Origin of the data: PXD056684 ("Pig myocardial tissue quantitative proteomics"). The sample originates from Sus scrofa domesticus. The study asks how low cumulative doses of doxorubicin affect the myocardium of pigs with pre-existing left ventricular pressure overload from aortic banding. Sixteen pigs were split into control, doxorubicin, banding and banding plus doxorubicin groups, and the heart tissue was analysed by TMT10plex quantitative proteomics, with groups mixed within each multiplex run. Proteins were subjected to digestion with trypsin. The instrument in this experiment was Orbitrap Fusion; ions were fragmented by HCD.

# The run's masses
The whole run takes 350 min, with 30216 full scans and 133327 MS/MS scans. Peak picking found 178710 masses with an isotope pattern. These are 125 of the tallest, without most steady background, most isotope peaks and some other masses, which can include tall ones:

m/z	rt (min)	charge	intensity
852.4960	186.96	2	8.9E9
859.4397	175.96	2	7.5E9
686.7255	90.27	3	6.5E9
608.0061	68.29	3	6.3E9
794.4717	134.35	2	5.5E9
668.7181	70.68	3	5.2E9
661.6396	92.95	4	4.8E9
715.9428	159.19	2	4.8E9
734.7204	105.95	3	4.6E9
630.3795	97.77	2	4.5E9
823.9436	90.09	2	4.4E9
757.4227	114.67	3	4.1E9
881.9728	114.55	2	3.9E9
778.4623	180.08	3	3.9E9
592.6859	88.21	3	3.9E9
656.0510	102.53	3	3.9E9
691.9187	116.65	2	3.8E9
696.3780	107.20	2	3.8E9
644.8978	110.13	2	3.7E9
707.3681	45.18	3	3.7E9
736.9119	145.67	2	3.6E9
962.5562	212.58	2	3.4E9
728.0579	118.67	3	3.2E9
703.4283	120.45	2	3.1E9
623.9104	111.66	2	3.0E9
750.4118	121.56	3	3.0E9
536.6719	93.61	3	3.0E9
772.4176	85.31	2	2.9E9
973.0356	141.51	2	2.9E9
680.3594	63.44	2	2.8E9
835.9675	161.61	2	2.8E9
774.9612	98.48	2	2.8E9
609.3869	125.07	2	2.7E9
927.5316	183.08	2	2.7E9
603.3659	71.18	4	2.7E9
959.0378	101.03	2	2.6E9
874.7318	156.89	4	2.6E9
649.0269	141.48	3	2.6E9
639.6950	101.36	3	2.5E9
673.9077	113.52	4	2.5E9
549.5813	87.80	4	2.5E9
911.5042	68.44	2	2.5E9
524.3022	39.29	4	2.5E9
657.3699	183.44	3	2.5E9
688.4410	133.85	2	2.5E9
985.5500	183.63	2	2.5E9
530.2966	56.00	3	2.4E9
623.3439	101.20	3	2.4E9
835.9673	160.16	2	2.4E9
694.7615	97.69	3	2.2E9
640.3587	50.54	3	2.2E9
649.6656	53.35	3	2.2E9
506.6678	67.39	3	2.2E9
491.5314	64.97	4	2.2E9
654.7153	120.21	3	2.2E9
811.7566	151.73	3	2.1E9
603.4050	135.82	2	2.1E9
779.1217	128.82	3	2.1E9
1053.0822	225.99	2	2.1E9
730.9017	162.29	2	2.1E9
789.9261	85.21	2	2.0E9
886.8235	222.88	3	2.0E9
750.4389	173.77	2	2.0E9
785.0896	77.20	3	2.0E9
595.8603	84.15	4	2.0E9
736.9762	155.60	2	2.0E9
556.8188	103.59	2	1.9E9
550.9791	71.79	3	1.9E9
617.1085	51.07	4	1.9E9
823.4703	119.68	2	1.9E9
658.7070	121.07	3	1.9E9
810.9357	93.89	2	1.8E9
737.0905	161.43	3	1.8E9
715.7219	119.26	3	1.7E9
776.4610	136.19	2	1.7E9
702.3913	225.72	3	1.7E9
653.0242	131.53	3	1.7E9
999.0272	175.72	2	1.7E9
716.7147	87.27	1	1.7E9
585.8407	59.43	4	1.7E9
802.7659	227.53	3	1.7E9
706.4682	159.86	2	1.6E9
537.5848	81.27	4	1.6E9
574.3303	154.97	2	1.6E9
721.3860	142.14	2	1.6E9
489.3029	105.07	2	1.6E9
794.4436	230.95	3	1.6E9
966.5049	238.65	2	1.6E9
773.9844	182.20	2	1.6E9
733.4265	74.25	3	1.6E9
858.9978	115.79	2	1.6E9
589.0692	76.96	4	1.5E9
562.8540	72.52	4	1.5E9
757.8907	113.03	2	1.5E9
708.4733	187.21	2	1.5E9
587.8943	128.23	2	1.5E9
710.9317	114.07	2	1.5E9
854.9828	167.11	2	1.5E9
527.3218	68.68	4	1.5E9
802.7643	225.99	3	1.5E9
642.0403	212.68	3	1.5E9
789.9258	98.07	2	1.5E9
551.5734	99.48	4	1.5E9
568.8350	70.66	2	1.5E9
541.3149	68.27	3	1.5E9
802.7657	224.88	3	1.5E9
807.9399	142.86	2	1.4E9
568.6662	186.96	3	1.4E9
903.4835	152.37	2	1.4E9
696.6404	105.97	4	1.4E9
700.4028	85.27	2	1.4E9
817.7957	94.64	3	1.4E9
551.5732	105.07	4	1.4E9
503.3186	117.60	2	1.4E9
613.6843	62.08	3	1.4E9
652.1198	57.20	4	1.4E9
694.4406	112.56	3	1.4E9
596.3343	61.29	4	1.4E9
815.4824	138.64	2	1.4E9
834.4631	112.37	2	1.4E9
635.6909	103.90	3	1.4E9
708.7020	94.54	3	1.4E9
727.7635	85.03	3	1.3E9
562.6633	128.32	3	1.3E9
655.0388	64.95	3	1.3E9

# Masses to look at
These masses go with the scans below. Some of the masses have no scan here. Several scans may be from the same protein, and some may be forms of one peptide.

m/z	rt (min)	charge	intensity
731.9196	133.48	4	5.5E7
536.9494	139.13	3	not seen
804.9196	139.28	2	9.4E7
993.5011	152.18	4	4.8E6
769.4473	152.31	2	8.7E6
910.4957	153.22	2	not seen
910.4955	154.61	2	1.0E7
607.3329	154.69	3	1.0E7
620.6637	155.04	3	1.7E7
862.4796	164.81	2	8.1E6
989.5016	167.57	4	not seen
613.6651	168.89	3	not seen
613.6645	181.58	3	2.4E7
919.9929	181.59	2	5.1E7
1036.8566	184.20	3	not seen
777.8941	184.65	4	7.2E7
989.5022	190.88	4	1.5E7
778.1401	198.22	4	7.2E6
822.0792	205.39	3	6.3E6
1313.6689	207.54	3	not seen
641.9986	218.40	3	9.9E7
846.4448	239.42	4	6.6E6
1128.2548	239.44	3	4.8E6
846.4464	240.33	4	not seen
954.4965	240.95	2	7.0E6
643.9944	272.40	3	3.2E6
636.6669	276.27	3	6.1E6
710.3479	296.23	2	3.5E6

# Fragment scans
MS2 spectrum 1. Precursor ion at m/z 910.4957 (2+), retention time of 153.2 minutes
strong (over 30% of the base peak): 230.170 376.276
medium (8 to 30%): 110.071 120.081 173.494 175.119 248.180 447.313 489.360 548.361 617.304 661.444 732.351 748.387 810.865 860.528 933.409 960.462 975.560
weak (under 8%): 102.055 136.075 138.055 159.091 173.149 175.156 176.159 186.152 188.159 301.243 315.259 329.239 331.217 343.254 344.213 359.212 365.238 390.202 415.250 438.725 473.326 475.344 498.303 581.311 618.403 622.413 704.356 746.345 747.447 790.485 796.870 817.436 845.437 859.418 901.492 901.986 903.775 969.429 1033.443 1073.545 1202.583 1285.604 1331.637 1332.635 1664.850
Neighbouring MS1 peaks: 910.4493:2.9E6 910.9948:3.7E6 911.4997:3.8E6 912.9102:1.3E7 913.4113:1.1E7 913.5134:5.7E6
Matched peaks:
imm. E	102.055
imm. Y	136.075
intact tag	230.170
b1	344.213
y1	376.276
b2	415.250
y2	489.360
y3	618.403
a5	704.356
b5	732.351
y4	747.447
a6	817.436
b6	845.437
y5	860.528
prec-H2O^2+	901.492
prec-NH3^2+	901.986
b7	960.462
y6	975.560
b8	1073.545
b9	1202.583
b10	1331.637
b10 isotope	1332.635
Suggested sequence: [TMT6plex]-NAD[Dehydrated]GYIDLEELK[TMT6plex]
Conf.: 85%
Also possible: something else [15%]
Protein: Troponin C, slow skeletal and cardiac muscles (TNNC1, P63317)

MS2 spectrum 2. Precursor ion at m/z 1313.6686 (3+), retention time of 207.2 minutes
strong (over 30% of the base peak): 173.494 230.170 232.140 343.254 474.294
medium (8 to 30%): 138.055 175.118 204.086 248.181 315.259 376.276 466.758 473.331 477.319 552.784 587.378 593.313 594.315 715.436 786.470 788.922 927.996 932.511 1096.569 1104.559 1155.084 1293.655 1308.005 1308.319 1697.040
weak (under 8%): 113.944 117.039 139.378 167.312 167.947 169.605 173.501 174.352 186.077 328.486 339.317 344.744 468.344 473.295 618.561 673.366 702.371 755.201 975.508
Matched peaks:
y1	175.118
intact tag	230.170
y2	232.140
a1	315.259
b1	343.254
y6^2+	466.758
b2	474.294
y8^2+	552.784
b3	587.378
b4	715.436
b5	786.470
y10^2+	788.922
y6	932.511
y13^2+	975.508
y15^2+	1096.569
y8	1104.559
Suggested sequence: [TMT6plex]-IMLQATGETITEDDIEELMK[TMT6plex]DGDK[TMT6plex]NNDGR
Conf.: 90%
Protein: Troponin C, slow skeletal and cardiac muscles (TNNC1, P63317)

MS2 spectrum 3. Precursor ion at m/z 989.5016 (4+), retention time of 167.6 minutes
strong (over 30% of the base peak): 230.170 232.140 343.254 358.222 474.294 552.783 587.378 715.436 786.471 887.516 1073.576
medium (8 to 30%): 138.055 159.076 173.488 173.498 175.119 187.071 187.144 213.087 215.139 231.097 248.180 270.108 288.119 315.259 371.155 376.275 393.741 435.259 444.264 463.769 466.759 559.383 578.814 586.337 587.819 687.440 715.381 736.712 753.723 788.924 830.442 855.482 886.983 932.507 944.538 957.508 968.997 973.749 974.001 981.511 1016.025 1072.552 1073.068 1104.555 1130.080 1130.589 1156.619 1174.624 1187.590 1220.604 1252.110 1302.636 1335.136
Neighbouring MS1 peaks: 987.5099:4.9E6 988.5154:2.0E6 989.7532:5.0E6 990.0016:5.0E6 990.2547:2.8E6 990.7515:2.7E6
Compared with scan 2, the neutral mass is about 15.99 Da heavier. Shared peaks include that scan's b5, y1, y2, y6, y6^2+, y8, y8^2+ and y10^2+.
Matched peaks:
internal-TG	159.076
y1	175.119
internal-GE	187.071
internal-TI-CO	187.144
internal-ET-H2O	213.087
internal-TI	215.139
intact tag	230.170
internal-ET	231.097
y2	232.140
internal-TGE-H2O	270.108
internal-TGE	288.119
a1	315.259
b1	343.254
y6^2+	466.759
b2	474.294
y8^2+	552.783
a3	559.383
b3	587.378
a4	687.440
b4	715.436
y15^3+	736.712
b5	786.471
y10^2+	788.924
b6	887.516
y6	932.507
b7	944.538
b8	1073.576
y8	1104.555
b9-H2O	1156.619
b9	1174.624
Suggested sequence: [TMT6plex]-IMLQATGETITEDDIEELM[Oxidation]K[TMT6plex]DGDK[TMT6plex]NNDGR
Conf.: 99%
Protein: Troponin C, slow skeletal and cardiac muscles (TNNC1, P63317)

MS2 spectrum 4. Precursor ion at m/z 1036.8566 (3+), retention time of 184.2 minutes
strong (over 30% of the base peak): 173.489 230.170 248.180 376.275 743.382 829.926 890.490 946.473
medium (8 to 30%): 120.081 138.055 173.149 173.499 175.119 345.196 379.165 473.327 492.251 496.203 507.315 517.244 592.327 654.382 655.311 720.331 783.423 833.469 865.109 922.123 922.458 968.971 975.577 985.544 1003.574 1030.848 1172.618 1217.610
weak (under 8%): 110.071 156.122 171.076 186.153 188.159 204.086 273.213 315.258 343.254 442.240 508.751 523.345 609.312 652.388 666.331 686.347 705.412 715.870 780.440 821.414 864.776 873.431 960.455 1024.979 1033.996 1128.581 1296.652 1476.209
Matched peaks:
imm. F	120.081
intact tag	230.170
b1	345.196
y1	376.275
internal-DGRI	442.240
y2	507.315
b3	517.244
b7^2+	609.312
y3	654.382
b9^2+	715.870
y4	783.423
b11-NH3^2+	821.414
b11^2+	829.926
y17^3+	864.776
y17^3+ isotope	865.109
y19^3+	922.123
y19^3+ isotope	922.458
y13^2+	946.473
b13-NH3^2+	960.455
b13^2+	968.971
b14-NH3^2+	1024.979
prec-H2O^3+	1030.848
y7	1172.618
b7	1217.610
y17^2+	1296.652
Suggested sequence: [TMT6plex]-DGDK[TMT6plex]NNDGRIDYDEFLEFMK[TMT6plex]
Conf.: 99%
Protein: Troponin C, slow skeletal and cardiac muscles (TNNC1, P63317)

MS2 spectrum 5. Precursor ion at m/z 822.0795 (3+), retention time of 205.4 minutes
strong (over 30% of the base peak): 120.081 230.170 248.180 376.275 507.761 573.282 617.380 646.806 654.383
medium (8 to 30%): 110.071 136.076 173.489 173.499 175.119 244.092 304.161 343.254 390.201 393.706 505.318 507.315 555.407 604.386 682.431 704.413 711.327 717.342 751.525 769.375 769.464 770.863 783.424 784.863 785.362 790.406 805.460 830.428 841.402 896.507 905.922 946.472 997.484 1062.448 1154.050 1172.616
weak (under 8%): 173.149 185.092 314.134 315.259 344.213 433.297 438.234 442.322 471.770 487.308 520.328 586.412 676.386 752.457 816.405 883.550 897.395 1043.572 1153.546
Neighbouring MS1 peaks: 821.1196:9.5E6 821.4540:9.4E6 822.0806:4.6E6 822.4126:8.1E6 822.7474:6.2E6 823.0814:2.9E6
Compared with scan 4, this peptide measures about 644.33 Da lighter. Recurring here: that scan's y1, y2, y3, y4, y7 and y13^2+. Shifted by that mass, divided by the ion's charge: that scan's b7 to 573.282 (b3 here), b9^2+ to 393.706 (b5^2+ here), b11^2+ to 507.761 (b7^2+ here), b13^2+ to 646.806 (b9^2+ here).
Matched peaks:
imm. F	120.081
imm. Y	136.076
intact tag	230.170
b1	344.213
y1	376.275
internal-EFL	390.201
b5^2+	393.706
y2	507.315
b7^2+	507.761
b3	573.282
b9^2+	646.806
y3	654.383
b10^2+	711.327
y9-NH3^2+	717.342
b5-NH3	769.375
y4	783.424
b11^2+	784.863
b11^2+ isotope	785.362
prec-NH3^3+	816.405
b12^2+	841.402
y5	896.507
b13^2+	905.922
y13^2+	946.472
b7-NH3	997.484
y6	1043.572
y7	1172.616
Suggested sequence: [TMT6plex]-NNDGRIDYDEFLEFMK[TMT6plex]
Conf.: 99%
Protein: Troponin C, slow skeletal and cardiac muscles (TNNC1, P63317)
Probable co-eluting peptide: [TMT6plex]-IPEISIQDMTAQVTSPSGK[TMT6plex], 3+, precursor 820.79. Ions: y2 433.297, y3 520.328, y4 617.380, b4 682.431, y5 704.413, b5 769.464, y6 805.460

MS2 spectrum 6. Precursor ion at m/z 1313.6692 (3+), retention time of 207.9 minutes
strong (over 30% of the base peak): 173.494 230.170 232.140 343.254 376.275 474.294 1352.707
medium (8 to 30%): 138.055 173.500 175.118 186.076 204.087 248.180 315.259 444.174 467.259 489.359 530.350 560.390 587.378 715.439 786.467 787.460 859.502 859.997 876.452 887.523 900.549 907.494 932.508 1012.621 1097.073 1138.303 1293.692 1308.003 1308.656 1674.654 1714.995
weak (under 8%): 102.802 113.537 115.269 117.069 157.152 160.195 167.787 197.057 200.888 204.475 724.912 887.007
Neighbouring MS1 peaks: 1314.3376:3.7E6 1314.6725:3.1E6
Same precursor as scan 2. The peaks in common include scan 2's b1, b2, b3, b4, b5, y1, y2 and y6.
Matched peaks:
y1	175.118
intact tag	230.170
y2	232.140
a1	315.259
b1	343.254
b2	474.294
b3	587.378
b4	715.439
b5	786.467
b6	887.523
y6	932.508
prec-NH3^3+	1308.003
Suggested sequence: [TMT6plex]-IMLQATGETITEDDIEELMK[TMT6plex]DGDK[TMT6plex]NNDGR
Conf.: 90%
Protein: Troponin C, slow skeletal and cardiac muscles (TNNC1, P63317)

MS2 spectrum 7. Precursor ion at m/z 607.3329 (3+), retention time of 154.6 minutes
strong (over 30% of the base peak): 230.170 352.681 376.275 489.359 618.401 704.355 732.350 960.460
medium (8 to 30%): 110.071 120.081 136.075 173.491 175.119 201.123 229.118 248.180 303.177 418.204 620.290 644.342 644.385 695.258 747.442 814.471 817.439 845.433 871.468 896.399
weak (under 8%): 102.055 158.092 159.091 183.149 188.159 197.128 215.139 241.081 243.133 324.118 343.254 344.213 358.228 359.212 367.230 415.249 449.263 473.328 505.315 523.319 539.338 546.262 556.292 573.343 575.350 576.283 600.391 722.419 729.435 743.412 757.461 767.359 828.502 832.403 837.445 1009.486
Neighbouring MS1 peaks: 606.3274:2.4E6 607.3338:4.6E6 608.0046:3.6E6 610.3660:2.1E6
The same neutral mass as scan 1, in a different charge state. Recurring here: scan 1's b2, b5, b6, b7, y1, y2, y3 and y4.
Matched peaks:
imm. E	102.055
imm. Y	136.075
internal-ID-CO	201.123
internal-LE-CO	215.139
internal-ID	229.118
intact tag	230.170
internal-LE	243.133
b1	344.213
y1	376.275
b2	415.249
y2	489.359
y3-H2O	600.391
y3	618.401
a5	704.355
y4-H2O	729.435
b5	732.350
y4	747.442
a6	817.439
b6	845.433
b7	960.460
Suggested sequence: [TMT6plex]-NAD[Dehydrated]GYIDLEELK[TMT6plex]
Conf.: 85%
Also possible: something else [15%]
Protein: Troponin C, slow skeletal and cardiac muscles (TNNC1, P63317)

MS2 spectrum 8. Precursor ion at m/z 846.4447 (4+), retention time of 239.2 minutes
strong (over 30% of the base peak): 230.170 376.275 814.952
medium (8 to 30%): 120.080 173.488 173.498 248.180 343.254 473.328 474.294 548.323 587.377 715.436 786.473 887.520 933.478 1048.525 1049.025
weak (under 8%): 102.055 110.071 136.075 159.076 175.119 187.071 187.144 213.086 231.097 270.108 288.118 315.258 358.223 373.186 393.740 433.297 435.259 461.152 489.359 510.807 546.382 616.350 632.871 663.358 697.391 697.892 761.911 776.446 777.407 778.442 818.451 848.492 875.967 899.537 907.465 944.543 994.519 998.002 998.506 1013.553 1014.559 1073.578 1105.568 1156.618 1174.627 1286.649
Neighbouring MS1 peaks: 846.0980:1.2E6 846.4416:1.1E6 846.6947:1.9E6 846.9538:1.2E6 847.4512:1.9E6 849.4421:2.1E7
Relative to scan 2, this peptide measures about 556.23 Da lighter. Recurring here: that scan's b1, b2, b3, b4 and b5. Shifted by that mass, divided by the ion's charge: that scan's y6 to 376.275 (y1 here), y8 to 548.323 (y3 here), y10^2+ to 510.807 (y5^2+ here), y13^2+ to 697.391 (y8^2+ here), y15^2+ to 818.451 (y10^2+ here).
Matched peaks:
imm. E	102.055
intact tag	230.170
internal-TGE-H2O	270.108
internal-TGE	288.118
a1	315.258
b1	343.254
y1	376.275
internal-TEDD	461.152
b2	474.294
y5^2+	510.807
y3	548.323
b3	587.377
y7^2+	632.871
y8^2+	697.391
y8^2+ isotope	697.892
b4	715.436
y9^2+	761.911
b5	786.473
y10^2+	818.451
y11^2+	875.967
b6	887.520
y12^2+	933.478
b7	944.543
y13^2+	998.002
y13^2+ isotope	998.506
y14^2+	1048.525
y14^2+ isotope	1049.025
b8	1073.578
b9-H2O	1156.618
b9	1174.627
Suggested sequence: [TMT6plex]-IMLQATGETITEDDIEELMK[TMT6plex]DGDK[TMT6plex]
Conf.: 99%
Protein: Troponin C, slow skeletal and cardiac muscles (TNNC1, P63317)

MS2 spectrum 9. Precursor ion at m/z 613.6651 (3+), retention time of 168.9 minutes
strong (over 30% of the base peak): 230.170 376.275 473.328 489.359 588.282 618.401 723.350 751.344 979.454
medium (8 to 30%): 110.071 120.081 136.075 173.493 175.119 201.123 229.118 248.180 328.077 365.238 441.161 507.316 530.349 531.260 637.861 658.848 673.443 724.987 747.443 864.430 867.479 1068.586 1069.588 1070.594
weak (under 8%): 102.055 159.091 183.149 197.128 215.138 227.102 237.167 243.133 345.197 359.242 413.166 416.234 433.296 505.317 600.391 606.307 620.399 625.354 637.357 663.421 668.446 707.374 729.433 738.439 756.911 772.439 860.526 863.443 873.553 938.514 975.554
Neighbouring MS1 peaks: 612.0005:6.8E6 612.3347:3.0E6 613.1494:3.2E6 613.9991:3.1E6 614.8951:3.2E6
Compared with scan 7, the neutral mass is about 19.00 Da heavier. The peaks in common include scan 7's y1, y2, y3 and y4. Moved by the same mass: that scan's b5 to 751.344, b6 to 864.430, b7 to 979.454.
Matched peaks:
imm. E	102.055
imm. Y	136.075
internal-ID-CO	201.123
internal-LE-CO	215.138
internal-ID	229.118
intact tag	230.170
internal-LE	243.133
b1	345.197
y1	376.275
b2	416.234
y2	489.359
b3	531.260
b4	588.282
y3-H2O	600.391
y3	618.401
a5	723.350
y4-H2O	729.433
y4	747.443
b5	751.344
y5	860.526
b6	864.430
y6	975.554
b7	979.454
Suggested sequence: [TMT6plex]-N[Deamidated]ADGYIDLEELK[TMT6plex]
Conf.: 99%
Protein: Troponin C, slow skeletal and cardiac muscles (TNNC1, P63317)

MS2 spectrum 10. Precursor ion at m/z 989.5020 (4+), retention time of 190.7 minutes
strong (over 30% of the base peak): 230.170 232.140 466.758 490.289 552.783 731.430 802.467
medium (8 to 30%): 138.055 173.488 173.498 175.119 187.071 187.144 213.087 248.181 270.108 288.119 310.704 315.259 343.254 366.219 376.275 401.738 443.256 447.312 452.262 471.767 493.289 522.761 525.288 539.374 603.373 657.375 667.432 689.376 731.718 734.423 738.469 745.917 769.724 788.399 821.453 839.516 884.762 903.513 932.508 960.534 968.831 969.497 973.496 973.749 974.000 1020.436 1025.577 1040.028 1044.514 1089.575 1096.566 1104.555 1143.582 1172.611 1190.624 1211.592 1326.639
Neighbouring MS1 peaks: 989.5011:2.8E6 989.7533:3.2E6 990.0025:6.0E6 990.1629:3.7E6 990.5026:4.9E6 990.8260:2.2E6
Same precursor as scan 3, but 23 min later. A modification may sit on another residue here, which would move the fragments between the two sites. Shared peaks include that scan's b1, y1, y2, y6, y6^2+, y8 and y8^2+.
Matched peaks:
y1	175.119
internal-GE	187.071
intact tag	230.170
y2	232.140
internal-TGE-H2O	270.108
internal-TGE	288.119
a1	315.259
b1	343.254
y6^2+	466.758
b2	490.289
b3-CH4SO	539.374
y8^2+	552.783
b3	603.373
b4-CH4SO	667.432
b4	731.430
b5-CH4SO	738.469
y16^3+	769.724
b5	802.467
b6-CH4SO	839.516
y19^3+	884.762
b6	903.513
y6	932.508
b7	960.534
prec-CH4SO^4+	973.496
prec-CH4SO^4+ isotope	973.749
prec-CH4SO^4+ 2nd isotope	974.000
b8-CH4SO	1025.577
y14^2+	1040.028
b8	1089.575
y15^2+	1096.566
y8	1104.555
b9-H2O	1172.611
b9	1190.624
y17^2+	1211.592
y19^2+	1326.639
Suggested sequence: [TMT6plex]-IM[Oxidation]LQATGETITEDDIEELMK[TMT6plex]DGDK[TMT6plex]NNDGR
Conf.: 99%
Protein: Troponin C, slow skeletal and cardiac muscles (TNNC1, P63317)

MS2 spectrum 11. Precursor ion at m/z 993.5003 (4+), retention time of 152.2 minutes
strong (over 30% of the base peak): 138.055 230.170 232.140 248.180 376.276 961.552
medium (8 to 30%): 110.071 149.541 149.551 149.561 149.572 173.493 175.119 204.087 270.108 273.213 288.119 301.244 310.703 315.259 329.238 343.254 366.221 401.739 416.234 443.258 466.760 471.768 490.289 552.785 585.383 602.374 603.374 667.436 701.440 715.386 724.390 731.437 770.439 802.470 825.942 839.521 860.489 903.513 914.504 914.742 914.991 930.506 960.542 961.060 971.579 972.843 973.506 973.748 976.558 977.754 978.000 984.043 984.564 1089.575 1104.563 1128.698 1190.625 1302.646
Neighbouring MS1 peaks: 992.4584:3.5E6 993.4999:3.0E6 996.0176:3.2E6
Against scan 10, the neutral mass is about 15.99 Da heavier. Shared peaks include that scan's b7, b8, b9, y1, y2, y6^2+, y8 and y8^2+.
Matched peaks:
y1	175.119
intact tag	230.170
y2	232.140
internal-TGE-H2O	270.108
internal-TGE	288.119
a1	315.259
b1	343.254
y6^2+	466.760
b2	490.289
y8^2+	552.785
b3	603.374
b4-CH4SO	667.436
b4	731.437
b5	802.470
b6-CH4SO	839.521
b6	903.513
y6-H2O	914.504
b7	960.542
b8	1089.575
y8	1104.563
b9	1190.625
Suggested sequence: [TMT6plex]-IM[Oxidation]LQATGETITEDDIEELM[Oxidation]K[TMT6plex]DGDK[TMT6plex]NNDGR
Conf.: 90%
Protein: Troponin C, slow skeletal and cardiac muscles (TNNC1, P63317)

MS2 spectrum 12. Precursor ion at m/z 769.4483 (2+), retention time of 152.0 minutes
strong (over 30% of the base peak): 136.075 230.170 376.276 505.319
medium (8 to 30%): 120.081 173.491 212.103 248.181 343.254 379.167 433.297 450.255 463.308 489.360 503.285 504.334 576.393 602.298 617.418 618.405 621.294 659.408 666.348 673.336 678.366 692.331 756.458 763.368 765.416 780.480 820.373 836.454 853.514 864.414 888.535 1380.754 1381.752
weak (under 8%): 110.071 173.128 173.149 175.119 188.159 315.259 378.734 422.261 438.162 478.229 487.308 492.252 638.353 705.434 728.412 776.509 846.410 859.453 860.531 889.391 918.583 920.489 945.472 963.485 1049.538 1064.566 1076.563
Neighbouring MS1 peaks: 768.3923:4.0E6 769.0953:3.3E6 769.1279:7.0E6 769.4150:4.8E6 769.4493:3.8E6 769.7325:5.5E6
Relative to scan 1, the neutral mass is about 282.09 Da lighter. The peaks in common include scan 1's y1, y2, y3 and y5. Shifted by that mass: that scan's b5 to 450.255 (b2 here), b7 to 678.366 (b4 here), b9 to 920.489 (b6 here), b10 to 1049.538 (b7 here).
Matched peaks:
imm. Y	136.075
intact tag	230.170
y1	376.276
a2	422.261
b2	450.255
y2	489.360
y3	618.405
b4	678.366
y5	860.531
b6	920.489
b7	1049.538
Suggested sequence: [TMT6plex]-GYIDLEELK[TMT6plex]
Conf.: 99%
Protein: Troponin C, slow skeletal and cardiac muscles (TNNC1, P63317)

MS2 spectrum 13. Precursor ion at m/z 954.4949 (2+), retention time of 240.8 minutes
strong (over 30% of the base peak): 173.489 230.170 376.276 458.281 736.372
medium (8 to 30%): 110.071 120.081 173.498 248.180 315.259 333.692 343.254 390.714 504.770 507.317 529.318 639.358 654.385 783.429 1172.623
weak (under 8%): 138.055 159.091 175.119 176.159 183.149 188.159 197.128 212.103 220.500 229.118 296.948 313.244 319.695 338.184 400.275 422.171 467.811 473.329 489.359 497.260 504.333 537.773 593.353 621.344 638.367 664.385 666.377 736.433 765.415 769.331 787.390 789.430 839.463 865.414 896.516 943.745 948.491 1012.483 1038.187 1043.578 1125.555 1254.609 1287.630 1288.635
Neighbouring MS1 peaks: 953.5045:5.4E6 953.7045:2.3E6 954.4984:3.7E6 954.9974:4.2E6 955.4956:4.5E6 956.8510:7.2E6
Relative to scan 5, this peptide measures about 556.24 Da lighter. The peaks in common include that scan's y1, y2, y3, y4, y5, y6 and y7.
Matched peaks:
imm. F	120.081
intact tag	230.170
a1	315.259
b1	343.254
y1	376.276
b2	458.281
y2	507.317
a3	593.353
b3	621.344
y3	654.385
b4	736.372
y4-H2O	765.415
y4	783.429
b5	865.414
y5	896.516
b6	1012.483
y6	1043.578
y7	1172.623
b8	1254.609
Suggested sequence: [TMT6plex]-IDYDEFLEFMK[TMT6plex]
Conf.: 99%
Protein: Troponin C, slow skeletal and cardiac muscles (TNNC1, P63317)

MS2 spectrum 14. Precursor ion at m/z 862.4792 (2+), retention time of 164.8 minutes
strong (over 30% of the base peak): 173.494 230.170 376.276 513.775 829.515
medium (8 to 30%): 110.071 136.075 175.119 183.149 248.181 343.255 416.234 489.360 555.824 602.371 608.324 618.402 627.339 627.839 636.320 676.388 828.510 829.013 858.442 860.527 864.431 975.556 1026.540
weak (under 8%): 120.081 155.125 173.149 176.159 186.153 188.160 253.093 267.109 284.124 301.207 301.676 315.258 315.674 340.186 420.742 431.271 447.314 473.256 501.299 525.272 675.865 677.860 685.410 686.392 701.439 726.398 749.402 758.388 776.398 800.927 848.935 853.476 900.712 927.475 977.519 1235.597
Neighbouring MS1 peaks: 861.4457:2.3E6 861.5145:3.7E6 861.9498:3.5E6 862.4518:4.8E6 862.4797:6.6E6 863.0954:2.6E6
Compared with scan 12, this peptide measures about 186.06 Da heavier. Shared peaks include scan 12's y1, y2, y3 and y5. Moved by the same mass: scan 12's b2 to 636.320 (b4 here), b4 to 864.431 (b6 here), b7 to 1235.597 (b9 here).
Matched peaks:
imm. Y	136.075
intact tag	230.170
b1	301.207
y1	376.276
b2	416.234
b3	473.256
y2	489.360
a4	608.324
y3	618.402
b4	636.320
b5	749.402
prec-H2O^2+	853.476
y5	860.527
b6	864.431
y6	975.556
b7	977.519
b9	1235.597
Suggested sequence: [TMT6plex]-ADGYIDLEELK[TMT6plex]
Conf.: 99%
Protein: Troponin C, slow skeletal and cardiac muscles (TNNC1, P63317)

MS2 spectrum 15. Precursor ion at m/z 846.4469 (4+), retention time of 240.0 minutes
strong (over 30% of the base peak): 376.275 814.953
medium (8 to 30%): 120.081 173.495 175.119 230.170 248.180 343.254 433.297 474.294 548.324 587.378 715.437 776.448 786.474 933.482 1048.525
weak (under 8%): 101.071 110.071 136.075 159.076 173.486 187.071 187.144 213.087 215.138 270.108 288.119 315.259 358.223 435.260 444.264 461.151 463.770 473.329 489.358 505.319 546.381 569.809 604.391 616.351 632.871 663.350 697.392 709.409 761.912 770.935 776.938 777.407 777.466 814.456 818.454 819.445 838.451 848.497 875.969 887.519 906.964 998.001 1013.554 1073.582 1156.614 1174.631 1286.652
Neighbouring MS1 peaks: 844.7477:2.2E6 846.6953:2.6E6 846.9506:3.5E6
Same precursor as scan 8. Recurring here: that scan's y7^2+, y8^2+, y9^2+, y10^2+, y11^2+, y12^2+, y13^2+ and y14^2+.
Matched peaks:
imm. Q	101.071
intact tag	230.170
internal-TGE-H2O	270.108
internal-TGE	288.119
a1	315.259
b1	343.254
y1	376.275
internal-TEDD	461.151
b2	474.294
y3	548.324
b3	587.378
y7^2+	632.871
y4	663.350
y8^2+	697.392
b4	715.437
y9^2+	761.912
b5	786.474
y10^2+	818.454
y11^2+	875.969
b6	887.519
y12^2+	933.482
y13^2+	998.001
y14^2+	1048.525
b8	1073.582
b9-H2O	1156.614
b9	1174.631
Suggested sequence: [TMT6plex]-IMLQATGETITEDDIEELMK[TMT6plex]DGDK[TMT6plex]
Conf.: 99%
Protein: Troponin C, slow skeletal and cardiac muscles (TNNC1, P63317)

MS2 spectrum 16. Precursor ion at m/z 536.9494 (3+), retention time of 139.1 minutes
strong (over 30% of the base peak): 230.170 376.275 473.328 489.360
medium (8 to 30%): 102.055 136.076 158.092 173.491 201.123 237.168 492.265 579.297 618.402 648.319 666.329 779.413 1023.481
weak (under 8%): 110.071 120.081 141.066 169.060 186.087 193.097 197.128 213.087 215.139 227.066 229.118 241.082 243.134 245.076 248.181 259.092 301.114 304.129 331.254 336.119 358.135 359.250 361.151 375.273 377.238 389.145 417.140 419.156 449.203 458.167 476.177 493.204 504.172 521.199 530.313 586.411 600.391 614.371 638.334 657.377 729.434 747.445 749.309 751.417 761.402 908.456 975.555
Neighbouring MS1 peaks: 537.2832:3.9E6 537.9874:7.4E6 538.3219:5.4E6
Compared with scan 12, the neutral mass is about 70.94 Da heavier. Recurring here: that scan's y1, y2 and y3. Shifted by that mass: scan 12's b2 to 521.199 (b5 here), b4 to 749.309 (b7 here).
Matched peaks:
imm. E	102.055
imm. Y	136.076
a2	158.092
b2-NH3	169.060
b2	186.087
intact tag	230.170
b3	301.114
internal-DGY	336.119
b4	358.135
y1-NH3	359.250
y1	376.275
internal-DGYI	449.203
y2	489.360
a5	493.204
b5-NH3	504.172
b5	521.199
y3-H2O	600.391
y3	618.402
y4-H2O	729.434
y4	747.445
b7	749.309
y6	975.555
Suggested sequence: NADGYIDLEELK[TMT6plex]
Conf.: 99%
Protein: Troponin C, slow skeletal and cardiac muscles (TNNC1, P63317)

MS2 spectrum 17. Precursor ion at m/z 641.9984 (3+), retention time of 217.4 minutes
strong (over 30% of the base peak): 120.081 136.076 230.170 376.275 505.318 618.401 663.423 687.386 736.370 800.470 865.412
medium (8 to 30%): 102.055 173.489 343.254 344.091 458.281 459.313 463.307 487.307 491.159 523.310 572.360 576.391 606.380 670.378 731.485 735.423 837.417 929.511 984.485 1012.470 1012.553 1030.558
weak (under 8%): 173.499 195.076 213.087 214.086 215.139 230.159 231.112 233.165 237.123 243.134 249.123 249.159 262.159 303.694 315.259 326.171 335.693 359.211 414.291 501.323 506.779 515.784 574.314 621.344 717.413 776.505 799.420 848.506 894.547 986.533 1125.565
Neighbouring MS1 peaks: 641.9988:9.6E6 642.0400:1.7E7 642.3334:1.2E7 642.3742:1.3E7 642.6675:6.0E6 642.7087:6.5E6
Compared with scan 13, the neutral mass is about 16.00 Da heavier. Recurring here: that scan's b1, b2, b3, b4, b5 and y1. Shifted by that mass: that scan's y2 to 523.310, y3 to 670.378, y4 to 799.420.
Matched peaks:
imm. E	102.055
imm. F	120.081
imm. Y	136.076
y2-CH4SO^2+	230.159
intact tag	230.170
y2^2+	262.159
y3-CH4SO^2+	303.694
a1	315.259
y3^2+	335.693
b1	343.254
y1	376.275
b2	458.281
y2-CH4SO	459.313
y2	523.310
y3-CH4SO	606.380
b3	621.344
y3	670.378
y4-CH4SO	735.423
b4	736.370
y4	799.420
a5	837.417
y5-CH4SO	848.506
b5	865.412
b7	1125.565
Suggested sequence: [TMT6plex]-IDYDEFLEFM[Oxidation]K[TMT6plex]
Conf.: 99%
Protein: Troponin C, slow skeletal and cardiac muscles (TNNC1, P63317)
Probable co-eluting peptide: [TMT6plex]-LASADIETYLLEK[TMT6plex], 3+, precursor 642.04. Ions: b2 414.291, b3 501.323, y2 505.318, b4 572.360, y3 618.401, b5 687.386, y4 731.485, b6 800.470, y5 894.547, b7 929.511, b8 1030.558

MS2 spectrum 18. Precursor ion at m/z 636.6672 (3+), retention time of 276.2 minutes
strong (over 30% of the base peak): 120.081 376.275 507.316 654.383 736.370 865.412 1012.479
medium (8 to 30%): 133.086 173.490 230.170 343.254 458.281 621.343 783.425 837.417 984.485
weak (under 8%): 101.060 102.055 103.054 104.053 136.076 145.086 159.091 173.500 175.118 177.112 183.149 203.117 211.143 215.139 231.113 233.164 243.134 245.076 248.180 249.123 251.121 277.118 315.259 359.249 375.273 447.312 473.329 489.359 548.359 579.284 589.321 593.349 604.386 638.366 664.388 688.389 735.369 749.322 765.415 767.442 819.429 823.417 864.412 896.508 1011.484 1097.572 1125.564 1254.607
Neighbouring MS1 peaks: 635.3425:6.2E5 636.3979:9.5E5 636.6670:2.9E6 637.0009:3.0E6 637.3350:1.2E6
The same neutral mass as scan 13, at another charge, but 35 min later. Recurring here: that scan's b5, b6, b8, y1, y2, y3, y4 and y5.
Matched peaks:
imm. E	102.055
imm. M	104.053
imm. F	120.081
imm. Y	136.076
internal-LE-CO	215.139
intact tag	230.170
internal-LE	243.134
internal-DE	245.076
internal-EF-CO	249.123
internal-EF	277.118
a1	315.259
b1	343.254
y1-NH3	359.249
y1	376.275
b2	458.281
y2	507.316
a3	593.349
b3	621.343
y3	654.383
b4	736.370
y4-H2O	765.415
y4	783.425
a5	837.417
b5	865.412
y5	896.508
a6	984.485
b6	1012.479
a7	1097.572
b7	1125.564
b8	1254.607
Suggested sequence: [TMT6plex]-IDYDEFLEFMK[TMT6plex]
Conf.: 99%
Protein: Troponin C, slow skeletal and cardiac muscles (TNNC1, P63317)

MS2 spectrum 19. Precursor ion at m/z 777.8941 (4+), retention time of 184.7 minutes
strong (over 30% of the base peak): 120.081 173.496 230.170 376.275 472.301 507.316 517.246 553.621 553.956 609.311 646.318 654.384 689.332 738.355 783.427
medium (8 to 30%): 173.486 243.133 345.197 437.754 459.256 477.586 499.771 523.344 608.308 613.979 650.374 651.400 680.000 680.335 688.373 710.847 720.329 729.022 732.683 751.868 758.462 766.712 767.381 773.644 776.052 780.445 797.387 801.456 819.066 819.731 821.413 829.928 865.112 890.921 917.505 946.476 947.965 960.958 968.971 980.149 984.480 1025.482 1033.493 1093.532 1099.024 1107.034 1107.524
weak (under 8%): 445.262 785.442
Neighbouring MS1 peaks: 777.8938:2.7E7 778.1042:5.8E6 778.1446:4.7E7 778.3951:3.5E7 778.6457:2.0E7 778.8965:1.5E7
The same neutral mass as scan 4, in a different charge state. The peaks in common include that scan's b7^2+, b11^2+, b13^2+, y1, y2, y3, y4 and y13^2+.
Matched peaks:
imm. F	120.081
intact tag	230.170
internal-LE	243.133
b1	345.197
y1	376.275
b4^2+	437.754
b9^3+	477.586
y2	507.316
b3	517.246
b11^3+	553.621
b11^3+ isotope	553.956
b7^2+	609.311
b13^3+	646.318
y3	654.384
b14^3+	689.332
b15^3+	738.355
prec-NH3^4+	773.644
b16^3+	776.052
y4	783.427
b17^3+	819.066
b11-NH3^2+	821.413
b11^2+	829.928
y13^2+	946.476
b13^2+	968.971
b14^2+	1033.493
b15^2+	1107.034
Suggested sequence: [TMT6plex]-DGDK[TMT6plex]NNDGRIDYDEFLEFMK[TMT6plex]
Conf.: 99%
Protein: Troponin C, slow skeletal and cardiac muscles (TNNC1, P63317)

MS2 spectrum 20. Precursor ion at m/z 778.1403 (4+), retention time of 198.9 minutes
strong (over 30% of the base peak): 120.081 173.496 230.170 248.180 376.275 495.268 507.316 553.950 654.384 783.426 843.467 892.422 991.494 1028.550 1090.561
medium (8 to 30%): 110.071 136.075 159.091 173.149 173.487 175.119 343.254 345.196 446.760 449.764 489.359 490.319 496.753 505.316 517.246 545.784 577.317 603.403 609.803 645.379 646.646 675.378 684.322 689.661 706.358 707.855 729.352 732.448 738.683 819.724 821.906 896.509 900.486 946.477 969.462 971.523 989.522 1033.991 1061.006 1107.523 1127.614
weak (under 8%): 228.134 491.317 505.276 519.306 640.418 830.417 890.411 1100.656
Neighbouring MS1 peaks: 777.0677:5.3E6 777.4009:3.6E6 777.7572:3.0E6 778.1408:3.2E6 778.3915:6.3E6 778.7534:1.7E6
Compared with scan 4, this peptide measures about 0.98 Da heavier. The peaks in common include that scan's b1, b3, y1, y2, y3, y4 and y13^2+. Moved by the same mass, divided by the ion's charge: that scan's b7^2+ to 609.803, b11^2+ to 830.417, b13^2+ to 969.462.
Matched peaks:
imm. F	120.081
imm. Y	136.075
intact tag	230.170
b1	345.196
y1	376.275
b5^2+	495.268
y2	507.316
b3	517.246
b11^3+	553.950
b7^2+	609.803
b13^3+	646.646
y3	654.384
b14^3+	689.661
b9-NH3^2+	707.855
b15^3+	738.683
y4	783.426
b11-NH3^2+	821.906
b11^2+	830.417
y5	896.509
y13^2+	946.477
b13^2+	969.462
b5-H2O	971.523
b5	989.522
b14^2+	1033.991
y15^2+	1061.006
b15^2+	1107.523
Suggested sequence: [TMT6plex]-DGDK[TMT6plex]N[Deamidated]NDGRIDYDEFLEFMK[TMT6plex]
Conf.: 98%
Protein: Troponin C, slow skeletal and cardiac muscles (TNNC1, P63317)

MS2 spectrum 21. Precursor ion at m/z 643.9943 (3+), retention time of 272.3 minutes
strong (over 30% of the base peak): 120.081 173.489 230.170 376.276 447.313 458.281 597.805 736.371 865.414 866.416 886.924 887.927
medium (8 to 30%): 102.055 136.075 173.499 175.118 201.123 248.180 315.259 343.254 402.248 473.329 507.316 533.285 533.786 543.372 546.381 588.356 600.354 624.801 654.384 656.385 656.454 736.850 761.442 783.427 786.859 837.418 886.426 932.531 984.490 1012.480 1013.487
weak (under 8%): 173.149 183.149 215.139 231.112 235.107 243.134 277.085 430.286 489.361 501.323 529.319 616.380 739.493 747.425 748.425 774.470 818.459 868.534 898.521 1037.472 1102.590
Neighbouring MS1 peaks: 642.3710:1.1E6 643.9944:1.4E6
Against scan 18, the neutral mass is about 21.98 Da heavier. The peaks in common include that scan's b1, b2, b4, b5, b6, y1, y2 and y3.
Matched peaks:
imm. E	102.055
imm. F	120.081
imm. Y	136.075
intact tag	230.170
a1	315.259
b1	343.254
y1	376.276
a2	430.286
b2	458.281
y2	507.316
y6^2+	533.285
y7^2+	597.805
y3	654.384
b4	736.371
y9^2+	736.850
a5	837.418
b5	865.414
a6	984.490
b6	1012.480
Suggested sequence: [TMT6plex]-IDYDEFLEFMK[TMT6plex] with a sodium ion in place of a proton (+21.982 Da) (unlocalised)
Conf.: 90%
Protein: Troponin C, slow skeletal and cardiac muscles (TNNC1, P63317)

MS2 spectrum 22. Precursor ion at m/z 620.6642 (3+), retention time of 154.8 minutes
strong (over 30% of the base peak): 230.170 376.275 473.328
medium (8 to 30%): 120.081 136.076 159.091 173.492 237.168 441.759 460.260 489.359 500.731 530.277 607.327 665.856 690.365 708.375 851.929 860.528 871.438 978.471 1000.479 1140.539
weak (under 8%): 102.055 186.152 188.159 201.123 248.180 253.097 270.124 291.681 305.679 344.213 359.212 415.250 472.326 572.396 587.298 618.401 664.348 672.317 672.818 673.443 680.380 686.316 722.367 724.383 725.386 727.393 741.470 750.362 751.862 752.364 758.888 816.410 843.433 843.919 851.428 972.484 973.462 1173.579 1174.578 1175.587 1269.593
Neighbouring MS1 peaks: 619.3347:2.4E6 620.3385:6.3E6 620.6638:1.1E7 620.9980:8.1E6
Compared with scan 16, the neutral mass is about 251.14 Da heavier. The peaks in common include that scan's y1, y2 and y3.
Matched peaks:
imm. E	102.055
imm. Y	136.076
intact tag	230.170
b1	344.213
y1	376.275
b2	415.250
y2	489.359
b3	530.277
b4	587.298
y3	618.401
y9^2+	665.856
a5	722.367
b5	750.362
y11^2+	758.888
y5	860.528
Suggested sequence: [TMT6plex]-NADGYIDLEELK[TMT6plex] plus a sodium ion in place of a proton (+21.982 Da), site not determined
Conf.: 90%
Protein: Troponin C, slow skeletal and cardiac muscles (TNNC1, P63317)

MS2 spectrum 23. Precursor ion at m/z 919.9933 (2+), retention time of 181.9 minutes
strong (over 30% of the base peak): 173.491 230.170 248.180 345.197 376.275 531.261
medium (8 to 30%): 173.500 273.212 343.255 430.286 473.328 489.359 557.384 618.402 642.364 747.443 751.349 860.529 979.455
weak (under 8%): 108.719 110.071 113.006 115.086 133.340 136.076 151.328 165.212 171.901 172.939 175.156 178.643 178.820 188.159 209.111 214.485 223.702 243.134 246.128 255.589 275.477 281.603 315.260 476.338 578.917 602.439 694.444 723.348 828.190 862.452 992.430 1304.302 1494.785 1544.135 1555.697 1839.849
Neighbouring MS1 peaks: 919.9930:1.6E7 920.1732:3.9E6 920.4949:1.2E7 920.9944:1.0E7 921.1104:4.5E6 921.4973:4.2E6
The same neutral mass as scan 9, at another charge, but 13 min later. The peaks in common include that scan's b3, b5, b7, y1, y2, y3, y4 and y5.
Matched peaks:
imm. Y	136.076
intact tag	230.170
b1	345.197
y1	376.275
y2	489.359
b3	531.261
y3	618.402
a5	723.348
y4	747.443
b5	751.349
y5	860.529
b7	979.455
y11	1494.785
Suggested sequence: [TMT6plex]-N[Deamidated]ADGYIDLEELK[TMT6plex]
Conf.: 99%
Protein: Troponin C, slow skeletal and cardiac muscles (TNNC1, P63317)

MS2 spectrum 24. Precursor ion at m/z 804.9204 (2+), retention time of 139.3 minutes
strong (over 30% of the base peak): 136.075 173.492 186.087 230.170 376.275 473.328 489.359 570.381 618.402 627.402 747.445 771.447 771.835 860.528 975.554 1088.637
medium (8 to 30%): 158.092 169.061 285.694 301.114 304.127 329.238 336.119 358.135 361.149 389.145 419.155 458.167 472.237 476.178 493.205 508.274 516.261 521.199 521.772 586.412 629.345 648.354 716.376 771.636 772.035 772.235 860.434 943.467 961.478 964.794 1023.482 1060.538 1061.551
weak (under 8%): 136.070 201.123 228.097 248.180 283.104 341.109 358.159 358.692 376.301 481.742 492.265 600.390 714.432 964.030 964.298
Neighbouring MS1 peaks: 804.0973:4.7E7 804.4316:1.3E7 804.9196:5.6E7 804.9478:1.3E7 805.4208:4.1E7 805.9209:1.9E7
Same neutral mass as scan 16, in a different charge state and at about the same time. Recurring here: scan 16's b3, b4, b5, y1, y2, y3, y4 and y6.
Matched peaks:
imm. Y	136.075
a2	158.092
b2-NH3	169.061
b2	186.087
intact tag	230.170
b3-H2O	283.104
b3	301.114
internal-DGY	336.119
b4-NH3	341.109
b4	358.135
internal-DLE	358.159
y1	376.275
y2	489.359
a5	493.205
b5	521.199
y3-H2O	600.390
y3	618.402
y4	747.445
y5	860.528
y6	975.554
y7	1088.637
Suggested sequence: NADGYIDLEELK[TMT6plex]
Conf.: 99%
Protein: Troponin C, slow skeletal and cardiac muscles (TNNC1, P63317)

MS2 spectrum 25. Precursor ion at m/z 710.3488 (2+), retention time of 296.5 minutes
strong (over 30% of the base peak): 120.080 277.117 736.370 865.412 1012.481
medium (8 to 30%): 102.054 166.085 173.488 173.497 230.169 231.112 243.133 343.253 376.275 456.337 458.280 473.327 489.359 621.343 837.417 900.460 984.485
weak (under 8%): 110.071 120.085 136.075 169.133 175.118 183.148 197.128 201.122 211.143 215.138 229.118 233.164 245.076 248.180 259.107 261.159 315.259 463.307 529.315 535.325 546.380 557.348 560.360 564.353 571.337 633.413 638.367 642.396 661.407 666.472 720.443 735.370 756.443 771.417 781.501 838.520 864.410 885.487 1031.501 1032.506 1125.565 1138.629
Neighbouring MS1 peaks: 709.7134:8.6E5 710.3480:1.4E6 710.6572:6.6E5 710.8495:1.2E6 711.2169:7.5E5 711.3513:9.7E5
Compared with scan 13, the neutral mass is about 488.29 Da lighter. Shared peaks include that scan's b1, b2, b3, b4, b5 and b6.
Matched peaks:
imm. E	102.054
imm. F	120.080
imm. Y	136.075
y1	166.085
internal-LE-CO	215.138
intact tag	230.169
internal-FL-CO	233.164
internal-LE	243.133
internal-DE	245.076
internal-FL	261.159
y2-H2O	277.117
a1	315.259
b1	343.253
b2	458.280
b3	621.343
b4	736.370
a5	837.417
b5	865.412
a6	984.485
b6	1012.481
b7	1125.565
Suggested sequence: [TMT6plex]-IDYDEFLEF
Conf.: 99%
Protein: Troponin C, slow skeletal and cardiac muscles (TNNC1, P63317)

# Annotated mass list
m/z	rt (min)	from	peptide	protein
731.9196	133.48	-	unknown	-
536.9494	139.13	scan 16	NADGYIDLEELK[TMT6plex]	TNNC1
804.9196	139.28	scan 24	NADGYIDLEELK[TMT6plex]	TNNC1
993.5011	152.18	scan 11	[TMT6plex]-IM[Oxidation]LQATGETITEDDIEELM[Oxidation]K[TMT6plex]DGDK[TMT6plex]NNDGR	TNNC1
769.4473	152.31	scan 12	[TMT6plex]-GYIDLEELK[TMT6plex]	TNNC1
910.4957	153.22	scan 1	[TMT6plex]-NAD[Dehydrated]GYIDLEELK[TMT6plex]	TNNC1
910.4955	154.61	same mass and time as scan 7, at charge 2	[TMT6plex]-NAD[Dehydrated]GYIDLEELK[TMT6plex]	TNNC1
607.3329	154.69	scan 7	[TMT6plex]-NAD[Dehydrated]GYIDLEELK[TMT6plex]	TNNC1
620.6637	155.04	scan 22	[TMT6plex]-NADGYIDLEELK[TMT6plex] with a sodium ion in place of a proton (+21.982 Da); the site is not settled	TNNC1
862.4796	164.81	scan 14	[TMT6plex]-ADGYIDLEELK[TMT6plex]	TNNC1
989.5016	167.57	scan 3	[TMT6plex]-IMLQATGETITEDDIEELM[Oxidation]K[TMT6plex]DGDK[TMT6plex]NNDGR	TNNC1
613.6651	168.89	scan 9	[TMT6plex]-N[Deamidated]ADGYIDLEELK[TMT6plex]	TNNC1
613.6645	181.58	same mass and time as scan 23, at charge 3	[TMT6plex]-N[Deamidated]ADGYIDLEELK[TMT6plex]	TNNC1
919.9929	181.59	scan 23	[TMT6plex]-N[Deamidated]ADGYIDLEELK[TMT6plex]	TNNC1
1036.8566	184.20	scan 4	[TMT6plex]-DGDK[TMT6plex]NNDGRIDYDEFLEFMK[TMT6plex]	TNNC1
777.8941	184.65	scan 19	[TMT6plex]-DGDK[TMT6plex]NNDGRIDYDEFLEFMK[TMT6plex]	TNNC1
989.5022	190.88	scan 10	[TMT6plex]-IM[Oxidation]LQATGETITEDDIEELMK[TMT6plex]DGDK[TMT6plex]NNDGR	TNNC1
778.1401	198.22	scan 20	[TMT6plex]-DGDK[TMT6plex]N[Deamidated]NDGRIDYDEFLEFMK[TMT6plex]	TNNC1
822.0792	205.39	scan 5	[TMT6plex]-NNDGRIDYDEFLEFMK[TMT6plex]	TNNC1
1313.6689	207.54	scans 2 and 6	[TMT6plex]-IMLQATGETITEDDIEELMK[TMT6plex]DGDK[TMT6plex]NNDGR	TNNC1
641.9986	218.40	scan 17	[TMT6plex]-IDYDEFLEFM[Oxidation]K[TMT6plex]	TNNC1
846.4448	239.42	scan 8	[TMT6plex]-IMLQATGETITEDDIEELMK[TMT6plex]DGDK[TMT6plex]	TNNC1
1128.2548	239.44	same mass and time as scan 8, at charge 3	[TMT6plex]-IMLQATGETITEDDIEELMK[TMT6plex]DGDK[TMT6plex]	TNNC1
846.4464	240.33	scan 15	[TMT6plex]-IMLQATGETITEDDIEELMK[TMT6plex]DGDK[TMT6plex]	TNNC1
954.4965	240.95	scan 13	[TMT6plex]-IDYDEFLEFMK[TMT6plex]	TNNC1
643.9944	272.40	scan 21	[TMT6plex]-IDYDEFLEFMK[TMT6plex] with a sodium ion in place of a proton (+21.982 Da); the site is not settled	TNNC1
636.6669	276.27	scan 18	[TMT6plex]-IDYDEFLEFMK[TMT6plex]	TNNC1
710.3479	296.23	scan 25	[TMT6plex]-IDYDEFLEF	TNNC1

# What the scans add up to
- Scans 1, 2, 3, 4, 5, 6, 7, 8, 9, 10, 11, 12, 13, 14, 15, 16, 17, 18, 19, 20, 21, 22, 23, 24 and 25: 9 peptides of Troponin C, slow skeletal and cardiac muscles (TNNC1, P63317). These scans cover residues 107-158 of its 161 residues.